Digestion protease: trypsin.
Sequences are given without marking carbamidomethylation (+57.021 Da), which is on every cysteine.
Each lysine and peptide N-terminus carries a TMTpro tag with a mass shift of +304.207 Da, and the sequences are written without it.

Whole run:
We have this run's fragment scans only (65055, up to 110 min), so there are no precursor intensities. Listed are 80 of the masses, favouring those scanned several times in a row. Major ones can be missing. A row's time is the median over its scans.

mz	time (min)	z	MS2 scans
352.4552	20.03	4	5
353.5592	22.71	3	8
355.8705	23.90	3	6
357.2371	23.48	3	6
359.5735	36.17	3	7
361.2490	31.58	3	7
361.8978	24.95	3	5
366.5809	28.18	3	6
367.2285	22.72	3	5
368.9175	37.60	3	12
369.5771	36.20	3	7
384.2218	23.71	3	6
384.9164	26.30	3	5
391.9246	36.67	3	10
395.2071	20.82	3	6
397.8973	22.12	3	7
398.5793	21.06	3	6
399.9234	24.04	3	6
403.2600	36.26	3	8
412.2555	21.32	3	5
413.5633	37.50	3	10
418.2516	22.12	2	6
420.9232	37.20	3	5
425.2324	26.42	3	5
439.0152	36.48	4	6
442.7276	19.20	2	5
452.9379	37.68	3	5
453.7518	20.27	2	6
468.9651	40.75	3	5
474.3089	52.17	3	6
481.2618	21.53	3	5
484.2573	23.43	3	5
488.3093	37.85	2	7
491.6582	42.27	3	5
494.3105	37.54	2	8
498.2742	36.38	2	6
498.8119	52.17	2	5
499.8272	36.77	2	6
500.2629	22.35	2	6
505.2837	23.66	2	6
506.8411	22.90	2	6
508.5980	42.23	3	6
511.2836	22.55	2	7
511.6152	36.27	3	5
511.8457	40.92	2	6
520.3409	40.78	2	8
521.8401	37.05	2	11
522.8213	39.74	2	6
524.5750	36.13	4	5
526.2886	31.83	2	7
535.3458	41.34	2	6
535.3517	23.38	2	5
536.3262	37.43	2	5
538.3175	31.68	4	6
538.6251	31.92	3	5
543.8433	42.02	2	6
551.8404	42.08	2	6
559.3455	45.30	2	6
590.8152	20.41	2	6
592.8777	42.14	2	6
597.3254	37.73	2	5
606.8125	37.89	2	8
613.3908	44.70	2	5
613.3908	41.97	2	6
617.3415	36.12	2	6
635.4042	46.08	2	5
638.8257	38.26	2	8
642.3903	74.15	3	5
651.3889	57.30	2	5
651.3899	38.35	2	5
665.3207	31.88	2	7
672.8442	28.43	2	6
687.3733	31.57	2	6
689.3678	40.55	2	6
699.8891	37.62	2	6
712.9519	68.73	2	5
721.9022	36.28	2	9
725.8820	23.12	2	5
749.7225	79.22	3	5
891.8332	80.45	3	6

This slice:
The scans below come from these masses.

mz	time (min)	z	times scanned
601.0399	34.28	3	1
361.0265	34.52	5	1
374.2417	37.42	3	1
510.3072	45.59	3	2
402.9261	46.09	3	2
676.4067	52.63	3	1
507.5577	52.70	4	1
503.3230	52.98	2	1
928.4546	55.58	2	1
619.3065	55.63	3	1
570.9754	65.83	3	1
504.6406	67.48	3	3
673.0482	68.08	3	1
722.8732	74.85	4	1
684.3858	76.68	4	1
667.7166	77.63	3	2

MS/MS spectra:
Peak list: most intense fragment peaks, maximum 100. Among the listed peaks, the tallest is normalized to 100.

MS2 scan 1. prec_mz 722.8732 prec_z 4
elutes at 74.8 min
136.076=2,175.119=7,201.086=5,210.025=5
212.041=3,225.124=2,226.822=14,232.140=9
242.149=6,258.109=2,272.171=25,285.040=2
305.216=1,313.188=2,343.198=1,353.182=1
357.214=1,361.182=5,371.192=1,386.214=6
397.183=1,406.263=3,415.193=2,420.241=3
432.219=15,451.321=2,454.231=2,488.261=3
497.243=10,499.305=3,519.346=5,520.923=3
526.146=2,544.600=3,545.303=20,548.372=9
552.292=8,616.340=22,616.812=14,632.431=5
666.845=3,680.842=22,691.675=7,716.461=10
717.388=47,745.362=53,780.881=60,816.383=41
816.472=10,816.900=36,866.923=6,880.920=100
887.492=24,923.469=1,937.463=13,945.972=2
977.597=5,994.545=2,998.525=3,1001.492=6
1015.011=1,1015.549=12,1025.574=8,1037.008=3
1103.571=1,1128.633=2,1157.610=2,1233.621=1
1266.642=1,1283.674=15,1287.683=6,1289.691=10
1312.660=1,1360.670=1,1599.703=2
Best match: ERQEQQEQEAAELQAVTAIAEGR
Conf.: 99%
Not ruled out: n/a
Marked peaks:
175.12,y1
232.14,y2
361.18,y3
432.22,y4
545.30,y5
616.34,y6
717.39,y7
887.49,y9
1015.55,y10
1128.63,y11
488.26,b5²⁺
1103.57,b6
552.29,b6²⁺
616.81,b7²⁺
1360.67,b8
680.84,b8²⁺
745.36,b9²⁺
780.88,b10²⁺
880.92,b12²⁺
937.46,b13²⁺
1001.49,b14²⁺
1037.01,b15²⁺
415.19,y4-NH3
998.53,y10-NH3
406.26,a1
201.09,EA internal
242.15,LQ internal
258.11,QE internal
313.19,LQA internal
343.20,AVTA internal
353.18,ELQ-H2O internal
357.21,TAIA internal
371.19,ELQ internal
305.22,intact tag

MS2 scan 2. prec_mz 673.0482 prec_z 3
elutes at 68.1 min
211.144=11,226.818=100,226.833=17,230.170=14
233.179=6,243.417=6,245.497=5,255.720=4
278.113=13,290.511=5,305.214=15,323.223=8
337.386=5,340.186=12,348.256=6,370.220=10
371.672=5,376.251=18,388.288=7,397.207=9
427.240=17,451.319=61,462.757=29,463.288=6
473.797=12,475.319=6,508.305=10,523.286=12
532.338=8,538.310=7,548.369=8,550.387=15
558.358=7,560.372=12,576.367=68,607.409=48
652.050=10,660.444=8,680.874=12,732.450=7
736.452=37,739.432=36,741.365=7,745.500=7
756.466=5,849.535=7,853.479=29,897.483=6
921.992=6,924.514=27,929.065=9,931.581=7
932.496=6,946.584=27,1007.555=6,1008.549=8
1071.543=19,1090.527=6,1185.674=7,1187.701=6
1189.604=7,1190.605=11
Best match: ASIYNAM(ox)PLEGVK
Conf.: 99%
Not ruled out: n/a
Marked peaks:
451.32,y1
550.39,y2
607.41,y3
736.45,y4
849.54,y5
946.58,y6
473.80,y6²⁺
376.25,b1
463.29,b2
576.37,b3
739.43,b4
853.48,b5
924.51,b6
1071.54,b7
538.31,y7-H2O²⁺
558.36,b3-H2O
348.26,a1
548.37,a3
211.14,PL internal
278.11,YN internal
340.19,PLE internal
397.21,PLEG internal
305.21,intact tag

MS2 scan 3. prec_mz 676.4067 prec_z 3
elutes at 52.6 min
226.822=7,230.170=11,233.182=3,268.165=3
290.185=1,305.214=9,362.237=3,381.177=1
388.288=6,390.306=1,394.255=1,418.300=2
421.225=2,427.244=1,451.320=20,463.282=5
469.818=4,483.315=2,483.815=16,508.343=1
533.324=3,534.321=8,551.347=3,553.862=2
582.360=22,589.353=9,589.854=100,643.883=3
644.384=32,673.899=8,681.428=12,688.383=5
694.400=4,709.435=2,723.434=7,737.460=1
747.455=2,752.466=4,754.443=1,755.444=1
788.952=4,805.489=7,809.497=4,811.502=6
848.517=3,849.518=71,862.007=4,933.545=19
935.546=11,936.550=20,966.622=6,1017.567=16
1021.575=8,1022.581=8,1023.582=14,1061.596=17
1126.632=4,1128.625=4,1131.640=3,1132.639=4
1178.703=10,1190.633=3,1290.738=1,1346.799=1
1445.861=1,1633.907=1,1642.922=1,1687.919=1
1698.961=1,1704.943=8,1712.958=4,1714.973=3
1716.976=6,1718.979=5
Best match: GTAKPDPAVMK
Conf.: 99%
Not ruled out: n/a
Marked peaks:
451.32,y1
582.36,y2
681.43,y3
752.47,y4
849.52,y5
1061.60,y7
747.46,y8²⁺
362.24,b1
463.28,b2
534.32,b3
966.62,b4
483.82,b4²⁺
1178.70,b6
589.85,b6²⁺
1346.80,b8
673.90,b8²⁺
1445.86,b9
723.43,b9²⁺
788.95,b10²⁺
268.17,PAV internal
381.18,PDPA internal
305.21,intact tag

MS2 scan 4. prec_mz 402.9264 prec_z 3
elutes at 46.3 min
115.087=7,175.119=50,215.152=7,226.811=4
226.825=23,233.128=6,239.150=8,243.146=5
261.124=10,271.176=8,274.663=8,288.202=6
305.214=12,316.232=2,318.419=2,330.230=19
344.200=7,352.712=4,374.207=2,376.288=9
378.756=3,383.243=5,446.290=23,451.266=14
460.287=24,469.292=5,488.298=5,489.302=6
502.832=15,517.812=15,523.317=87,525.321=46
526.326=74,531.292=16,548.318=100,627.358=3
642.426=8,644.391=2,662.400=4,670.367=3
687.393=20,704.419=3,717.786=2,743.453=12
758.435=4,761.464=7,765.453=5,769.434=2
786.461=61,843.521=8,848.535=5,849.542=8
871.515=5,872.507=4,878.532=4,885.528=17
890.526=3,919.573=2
Best match: VVRPYIR
Conf.: 85%
Not ruled out: n/a
Marked peaks:
175.12,y1
288.20,y2
451.27,y3
548.32,y4
274.66,y4²⁺
704.42,y5
352.71,y5²⁺
330.23,b3²⁺
378.76,b4²⁺
919.57,b5
460.29,b5²⁺
271.18,y2-NH3
531.29,y4-NH3
687.39,y5-NH3
344.20,y5-NH3²⁺
786.46,y6-NH3
642.43,b3-NH3
376.29,a1
233.13,PY-CO internal
261.12,PY internal
374.21,PYI internal
305.21,intact tag

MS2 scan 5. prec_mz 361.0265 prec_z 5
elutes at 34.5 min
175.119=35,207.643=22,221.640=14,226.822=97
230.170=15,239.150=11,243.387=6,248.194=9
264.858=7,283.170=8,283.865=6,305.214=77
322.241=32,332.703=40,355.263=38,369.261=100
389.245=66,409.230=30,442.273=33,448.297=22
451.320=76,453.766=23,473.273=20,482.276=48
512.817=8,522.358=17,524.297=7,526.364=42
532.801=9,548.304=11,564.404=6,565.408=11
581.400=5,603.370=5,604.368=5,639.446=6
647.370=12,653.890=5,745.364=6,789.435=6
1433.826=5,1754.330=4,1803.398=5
Best match: KTGELVRPHR
Conf.: 99%
Not ruled out: n/a
Marked peaks:
175.12,y1
409.23,y3
283.17,y4²⁺
332.70,y5²⁺
389.25,y6²⁺
453.77,y7²⁺
482.28,y8²⁺
532.80,y9²⁺
369.26,b1²⁺
448.30,b3²⁺
512.82,b4²⁺
548.30,y4-NH3
647.37,y5-NH3
473.27,y8-H2O²⁺
305.21,intact tag

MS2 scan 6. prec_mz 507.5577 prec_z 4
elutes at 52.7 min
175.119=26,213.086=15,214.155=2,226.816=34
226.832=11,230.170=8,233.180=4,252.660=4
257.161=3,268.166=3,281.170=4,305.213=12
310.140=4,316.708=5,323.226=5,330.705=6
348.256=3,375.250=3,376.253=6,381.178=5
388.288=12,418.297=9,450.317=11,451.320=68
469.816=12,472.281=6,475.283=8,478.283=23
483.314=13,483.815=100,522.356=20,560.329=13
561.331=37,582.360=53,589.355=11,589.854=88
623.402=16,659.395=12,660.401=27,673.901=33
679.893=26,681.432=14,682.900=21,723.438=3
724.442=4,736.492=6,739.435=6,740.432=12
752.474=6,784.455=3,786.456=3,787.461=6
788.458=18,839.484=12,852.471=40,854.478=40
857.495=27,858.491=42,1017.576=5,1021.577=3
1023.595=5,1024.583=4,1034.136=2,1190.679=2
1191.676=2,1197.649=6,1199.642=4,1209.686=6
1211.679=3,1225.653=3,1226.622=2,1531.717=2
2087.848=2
The same neutral mass as scan 3, at another charge and at about the same time. The peaks in common include scan 3's b4²⁺, b6²⁺, b8²⁺, b9²⁺, y1, y2, y3 and y4.
Best match: GTAKPDPAVMK
Conf.: 99%
Not ruled out: n/a
Marked peaks:
451.32,y1
582.36,y2
681.43,y3
752.47,y4
483.82,b4²⁺
589.85,b6²⁺
673.90,b8²⁺
723.44,b9²⁺
268.17,PAV internal
310.14,PDP internal
381.18,PDPA internal
305.21,intact tag

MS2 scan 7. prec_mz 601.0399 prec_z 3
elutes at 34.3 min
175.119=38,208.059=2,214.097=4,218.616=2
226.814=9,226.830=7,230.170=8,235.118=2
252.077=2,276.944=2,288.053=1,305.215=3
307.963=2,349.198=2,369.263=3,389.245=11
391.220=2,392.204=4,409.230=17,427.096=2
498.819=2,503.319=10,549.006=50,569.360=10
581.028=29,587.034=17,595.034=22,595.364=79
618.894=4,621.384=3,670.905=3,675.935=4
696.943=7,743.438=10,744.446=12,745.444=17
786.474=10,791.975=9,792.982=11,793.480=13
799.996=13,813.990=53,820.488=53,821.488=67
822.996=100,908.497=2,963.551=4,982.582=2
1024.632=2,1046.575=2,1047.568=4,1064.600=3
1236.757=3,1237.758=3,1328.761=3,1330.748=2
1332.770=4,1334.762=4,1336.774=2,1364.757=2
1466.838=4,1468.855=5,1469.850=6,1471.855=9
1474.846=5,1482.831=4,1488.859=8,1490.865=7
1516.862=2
The same neutral mass as scan 5, at another charge and at about the same time. Recurring here: scan 5's b1²⁺, y1, y3 and y6²⁺.
Best match: KTGELVRPHR
Conf.: 99%
Not ruled out: n/a
Marked peaks:
175.12,y1
409.23,y3
389.25,y6²⁺
963.55,y8
1064.60,y9
369.26,b1²⁺
1024.63,b4
569.36,b5²⁺
618.89,b6²⁺
696.94,b7²⁺
813.99,b9²⁺
391.22,y3-H2O
392.20,y3-NH3
1046.58,y9-H2O
1047.57,y9-NH3
595.03,prec-H2O³⁺
595.36,prec-NH3³⁺
305.22,intact tag

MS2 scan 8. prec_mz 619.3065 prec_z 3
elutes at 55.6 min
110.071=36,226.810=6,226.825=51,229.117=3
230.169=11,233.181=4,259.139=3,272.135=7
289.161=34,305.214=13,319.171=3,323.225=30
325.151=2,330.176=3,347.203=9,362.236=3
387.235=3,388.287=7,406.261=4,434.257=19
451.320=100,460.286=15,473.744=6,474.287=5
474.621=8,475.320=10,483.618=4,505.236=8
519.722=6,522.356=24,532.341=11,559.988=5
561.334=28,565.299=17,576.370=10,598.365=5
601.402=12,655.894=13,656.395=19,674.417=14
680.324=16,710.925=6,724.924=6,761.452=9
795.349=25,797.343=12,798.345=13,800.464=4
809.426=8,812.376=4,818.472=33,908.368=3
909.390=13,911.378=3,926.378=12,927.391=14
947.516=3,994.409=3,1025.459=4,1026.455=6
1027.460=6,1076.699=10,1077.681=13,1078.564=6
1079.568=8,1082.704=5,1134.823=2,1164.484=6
Best match: EMDDNEGSLTLATR
Conf.: 99%
Not ruled out: n/a
Marked peaks:
347.20,y3
460.29,y4
561.33,y5
674.42,y6
761.45,y7
818.47,y8
947.52,y9
434.26,b1
565.30,b2
680.32,b3
795.35,b4
909.39,b5
259.14,y2-NH3
330.18,y3-NH3
800.46,y8-H2O
1164.48,b8-H2O
406.26,a1
305.21,intact tag

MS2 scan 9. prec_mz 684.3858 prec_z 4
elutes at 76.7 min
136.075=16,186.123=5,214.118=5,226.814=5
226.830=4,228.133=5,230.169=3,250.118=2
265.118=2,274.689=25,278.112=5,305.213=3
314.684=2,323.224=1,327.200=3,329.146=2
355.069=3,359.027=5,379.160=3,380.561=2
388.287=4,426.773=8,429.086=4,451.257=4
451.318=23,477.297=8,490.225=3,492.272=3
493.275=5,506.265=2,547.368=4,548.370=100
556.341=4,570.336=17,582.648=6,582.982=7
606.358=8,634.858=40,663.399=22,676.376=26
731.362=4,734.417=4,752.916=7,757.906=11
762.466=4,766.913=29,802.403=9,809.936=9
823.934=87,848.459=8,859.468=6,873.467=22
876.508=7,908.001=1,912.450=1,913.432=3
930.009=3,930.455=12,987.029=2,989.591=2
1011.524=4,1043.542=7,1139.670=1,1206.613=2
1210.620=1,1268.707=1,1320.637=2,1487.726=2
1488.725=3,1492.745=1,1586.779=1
Best match: KDTWETYNVLNVDPK
Conf.: 99%
Not ruled out: n/a
Marked peaks:
451.32,y1
548.37,y2
274.69,y2²⁺
663.40,y3
762.47,y4
876.51,y5
989.59,y6
426.77,b2²⁺
477.30,b3²⁺
1139.67,b4
570.34,b4²⁺
1268.71,b5
634.86,b5²⁺
766.91,b7²⁺
823.93,b8²⁺
873.47,b9²⁺
930.01,b10²⁺
987.03,b11²⁺
676.38,b6-H2O²⁺
757.91,b7-H2O²⁺
186.12,NV-CO internal
214.12,NV internal
228.13,LN internal
250.12,YN-CO internal
265.12,TY internal
278.11,YN internal
327.20,NVL internal
329.15,NVD internal
379.16,TYN internal
136.08,immonium Y
305.21,intact tag
Further peaks fit a co-eluting peptide: MGLQNYLQAQIREEG (3+), giving y4 490.23, b2 493.28, b3 606.36, y6 731.36, b4 734.42, y7 802.40, b5 848.46, y8 930.46, b6 1011.52, y9 1043.54, y10 1206.61

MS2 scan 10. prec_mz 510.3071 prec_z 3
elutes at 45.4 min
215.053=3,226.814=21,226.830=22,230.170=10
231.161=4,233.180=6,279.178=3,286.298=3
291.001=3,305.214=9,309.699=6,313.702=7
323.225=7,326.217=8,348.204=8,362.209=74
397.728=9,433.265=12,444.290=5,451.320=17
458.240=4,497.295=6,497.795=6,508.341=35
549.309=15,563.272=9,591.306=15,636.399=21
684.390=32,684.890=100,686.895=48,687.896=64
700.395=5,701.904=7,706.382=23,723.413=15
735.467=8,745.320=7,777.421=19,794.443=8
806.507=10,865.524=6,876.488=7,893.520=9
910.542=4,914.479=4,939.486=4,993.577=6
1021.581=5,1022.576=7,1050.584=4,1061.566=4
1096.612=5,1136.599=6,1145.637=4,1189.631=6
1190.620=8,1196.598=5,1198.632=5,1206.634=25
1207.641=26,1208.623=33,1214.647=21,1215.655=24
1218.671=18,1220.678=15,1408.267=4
Best match: RFDAVQGK
Conf.: 99%
Not ruled out: n/a
Marked peaks:
451.32,y1
508.34,y2
636.40,y3
735.47,y4
806.51,y5
231.16,b1²⁺
723.41,b3
362.21,b3²⁺
794.44,b4
397.73,b4²⁺
893.52,b5
1021.58,b6
1050.58,y7-H2O
706.38,b3-NH3
777.42,b4-NH3
876.49,b5-NH3
1061.57,b7-NH3
865.52,a5
993.58,a6
305.21,intact tag
1022.58,b6 iso1

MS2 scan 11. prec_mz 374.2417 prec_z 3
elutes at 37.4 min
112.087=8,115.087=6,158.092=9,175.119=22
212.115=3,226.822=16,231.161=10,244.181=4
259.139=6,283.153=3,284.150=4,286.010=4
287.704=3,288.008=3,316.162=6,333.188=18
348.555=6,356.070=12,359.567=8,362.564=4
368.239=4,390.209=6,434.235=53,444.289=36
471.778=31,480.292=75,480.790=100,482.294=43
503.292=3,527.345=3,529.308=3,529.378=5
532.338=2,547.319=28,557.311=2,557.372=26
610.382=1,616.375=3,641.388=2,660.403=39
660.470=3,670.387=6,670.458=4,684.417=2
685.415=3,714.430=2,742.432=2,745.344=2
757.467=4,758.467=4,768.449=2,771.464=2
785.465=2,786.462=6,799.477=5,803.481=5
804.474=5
Best match: RLLTGTR
Conf.: 90%
Not ruled out: n/a
Marked peaks:
175.12,y1
333.19,y3
434.24,y4
547.32,y5
660.40,y6
231.16,b1²⁺
287.70,b2²⁺
158.09,y1-NH3
259.14,y2-NH3
316.16,y3-NH3
529.31,y5-H2O
557.37,b2-NH3
670.46,b3-NH3
368.24,prec-H2O³⁺
112.09,immonium R-NH3

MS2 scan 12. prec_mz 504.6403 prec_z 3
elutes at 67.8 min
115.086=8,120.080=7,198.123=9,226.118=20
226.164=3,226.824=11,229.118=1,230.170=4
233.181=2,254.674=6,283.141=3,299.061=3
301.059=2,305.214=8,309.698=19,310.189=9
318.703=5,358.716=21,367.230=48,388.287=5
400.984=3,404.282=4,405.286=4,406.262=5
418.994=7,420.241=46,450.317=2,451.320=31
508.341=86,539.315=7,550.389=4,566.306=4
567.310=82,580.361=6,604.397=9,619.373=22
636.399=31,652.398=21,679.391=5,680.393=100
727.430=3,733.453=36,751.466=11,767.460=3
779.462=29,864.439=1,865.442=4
Best match: N(deam)FLVPQGK
Conf.: 99%
Not ruled out: n/a
Marked peaks:
451.32,y1
226.16,y1²⁺
508.34,y2
254.67,y2²⁺
636.40,y3
318.70,y3²⁺
733.45,y4
367.23,y4²⁺
420.24,b1
567.31,b2
680.39,b3
779.46,b4
619.37,y3-NH3
310.19,y3-NH3²⁺
358.72,y4-NH3²⁺
539.32,a2
652.40,a3
751.47,a4
198.12,PQ-CO internal
226.12,PQ internal
283.14,PQG internal
120.08,immonium F
305.21,intact tag

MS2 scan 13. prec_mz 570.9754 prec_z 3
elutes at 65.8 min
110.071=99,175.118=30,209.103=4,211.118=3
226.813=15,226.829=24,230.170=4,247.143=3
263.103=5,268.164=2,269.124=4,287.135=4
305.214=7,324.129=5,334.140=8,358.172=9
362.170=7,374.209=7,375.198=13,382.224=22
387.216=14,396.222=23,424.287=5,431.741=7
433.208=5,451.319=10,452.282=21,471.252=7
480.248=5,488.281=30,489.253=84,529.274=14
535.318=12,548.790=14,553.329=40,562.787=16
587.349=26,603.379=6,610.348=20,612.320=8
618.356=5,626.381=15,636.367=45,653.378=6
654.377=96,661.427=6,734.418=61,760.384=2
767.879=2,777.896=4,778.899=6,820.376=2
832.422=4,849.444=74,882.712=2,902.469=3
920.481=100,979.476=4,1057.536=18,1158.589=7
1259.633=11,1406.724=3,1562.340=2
Best match: FTTHADFVLAER
Conf.: 99%
Not ruled out: n/a
Marked peaks:
175.12,y1
375.20,y3
488.28,y4
587.35,y5
734.42,y6
849.44,y7
920.48,y8
1057.54,y9
529.27,y9²⁺
1158.59,y10
1259.63,y11
452.28,b1
553.33,b2
654.38,b3
396.22,b4²⁺
431.74,b5²⁺
489.25,b6²⁺
562.79,b7²⁺
612.32,b8²⁺
287.14,y2-NH3
358.17,y3-NH3
471.25,y4-NH3
832.42,y7-NH3
902.47,y8-H2O
535.32,b2-H2O
636.37,b3-H2O
387.22,b4-H2O²⁺
480.25,b6-H2O²⁺
424.29,a1
626.38,a3
209.10,HA internal
247.14,FV internal
263.10,DF internal
324.13,HAD internal
334.14,ADF internal
362.17,DFV internal
433.21,ADFV internal
110.07,immonium H
305.21,intact tag

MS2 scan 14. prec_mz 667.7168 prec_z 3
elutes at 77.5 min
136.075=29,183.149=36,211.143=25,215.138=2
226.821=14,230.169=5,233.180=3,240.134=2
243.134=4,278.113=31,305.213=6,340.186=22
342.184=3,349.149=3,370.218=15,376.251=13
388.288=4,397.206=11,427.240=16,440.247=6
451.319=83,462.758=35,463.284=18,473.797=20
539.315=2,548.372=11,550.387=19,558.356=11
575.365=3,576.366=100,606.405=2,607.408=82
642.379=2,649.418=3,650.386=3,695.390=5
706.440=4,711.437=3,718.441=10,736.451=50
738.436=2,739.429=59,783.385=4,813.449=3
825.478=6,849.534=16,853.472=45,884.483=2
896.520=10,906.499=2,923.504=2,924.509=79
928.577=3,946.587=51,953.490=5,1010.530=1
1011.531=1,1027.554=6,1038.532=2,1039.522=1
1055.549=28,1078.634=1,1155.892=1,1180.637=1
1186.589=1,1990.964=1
Relative to scan 2, this peptide measures about 15.99 Da lighter. The peaks in common include that scan's b6, y1, y2, y3, y4, y5, y6 and y6²⁺. Moved by the same mass: scan 2's b7 to 1055.55.
Best match: ASIYNAMPLEGVK
Conf.: 99%
Not ruled out: n/a
Marked peaks:
451.32,y1
550.39,y2
607.41,y3
736.45,y4
849.53,y5
946.59,y6
473.80,y6²⁺
539.32,y7²⁺
813.45,y12²⁺
376.25,b1
463.28,b2
576.37,b3
739.43,b4
853.47,b5
924.51,b6
1055.55,b7
718.44,y4-H2O
928.58,y6-H2O
558.36,b3-H2O
906.50,b6-H2O
1038.53,b7-NH3
548.37,a3
711.44,a4
825.48,a5
896.52,a6
1027.55,a7
183.15,PL-CO internal
211.14,PL internal
215.14,LE-CO internal
243.13,LE internal
278.11,YN internal
340.19,PLE internal
342.18,MPL internal
349.15,YNA internal
397.21,PLEG internal
136.08,immonium Y
305.21,intact tag

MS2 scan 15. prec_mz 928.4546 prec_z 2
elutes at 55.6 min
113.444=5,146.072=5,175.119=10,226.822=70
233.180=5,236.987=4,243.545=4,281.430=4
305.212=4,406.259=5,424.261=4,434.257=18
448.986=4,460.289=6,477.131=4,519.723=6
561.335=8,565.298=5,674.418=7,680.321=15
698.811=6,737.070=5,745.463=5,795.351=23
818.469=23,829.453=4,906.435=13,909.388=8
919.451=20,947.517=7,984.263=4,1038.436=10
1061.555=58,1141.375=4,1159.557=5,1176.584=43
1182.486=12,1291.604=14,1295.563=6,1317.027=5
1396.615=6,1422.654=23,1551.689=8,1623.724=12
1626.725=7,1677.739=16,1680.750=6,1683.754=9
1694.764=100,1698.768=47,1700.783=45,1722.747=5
Same neutral mass as scan 8, at another charge and at about the same time. Recurring here: that scan's b3, b4, b5, y4, y5, y6, y8 and y9.
Best match: EMDDNEGSLTLATR
Conf.: 99%
Not ruled out: n/a
Marked peaks:
175.12,y1
460.29,y4
561.34,y5
674.42,y6
818.47,y8
947.52,y9
1061.56,y10
1176.58,y11
1291.60,y12
1422.65,y13
434.26,b1
565.30,b2
680.32,b3
795.35,b4
909.39,b5
1038.44,b6
1182.49,b8
1295.56,b9
1396.62,b10
1159.56,y11-NH3
406.26,a1
919.45,prec-H2O²⁺
305.21,intact tag

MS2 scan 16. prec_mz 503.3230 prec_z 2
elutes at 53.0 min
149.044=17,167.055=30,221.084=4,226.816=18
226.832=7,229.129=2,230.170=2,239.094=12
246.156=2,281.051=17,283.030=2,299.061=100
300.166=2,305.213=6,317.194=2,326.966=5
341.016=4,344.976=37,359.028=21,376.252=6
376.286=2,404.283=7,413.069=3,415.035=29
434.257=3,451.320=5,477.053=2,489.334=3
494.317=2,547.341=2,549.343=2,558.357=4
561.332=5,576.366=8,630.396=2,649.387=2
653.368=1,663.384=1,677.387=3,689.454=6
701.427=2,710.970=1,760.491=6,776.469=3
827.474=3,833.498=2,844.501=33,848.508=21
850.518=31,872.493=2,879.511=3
Best match: VTALAAR
Conf.: 60%
Not ruled out: n/a
Marked peaks:
246.16,y2
317.19,y3
404.28,b1
576.37,b3
689.45,b4
760.49,b5
229.13,y2-NH3
300.17,y3-NH3
558.36,b3-H2O
376.29,a1
494.32,prec-H2O²⁺
305.21,intact tag

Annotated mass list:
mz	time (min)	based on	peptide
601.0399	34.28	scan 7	KTGELVRPHR
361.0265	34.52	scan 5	KTGELVRPHR
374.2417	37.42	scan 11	RLLTGTR
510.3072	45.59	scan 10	RFDAVQGK
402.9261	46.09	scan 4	VVRPYIR
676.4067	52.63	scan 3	GTAKPDPAVMK
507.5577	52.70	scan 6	GTAKPDPAVMK
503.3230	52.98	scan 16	VTALAAR (uncertain)
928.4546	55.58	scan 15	EMDDNEGSLTLATR
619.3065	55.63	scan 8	EMDDNEGSLTLATR
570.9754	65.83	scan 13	FTTHADFVLAER
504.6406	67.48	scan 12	N(deam)FLVPQGK
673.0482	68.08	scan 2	ASIYNAM(ox)PLEGVK
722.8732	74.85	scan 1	ERQEQQEQEAAELQAVTAIAEGR
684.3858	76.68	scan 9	KDTWETYNVLNVDPK
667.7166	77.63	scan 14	ASIYNAMPLEGVK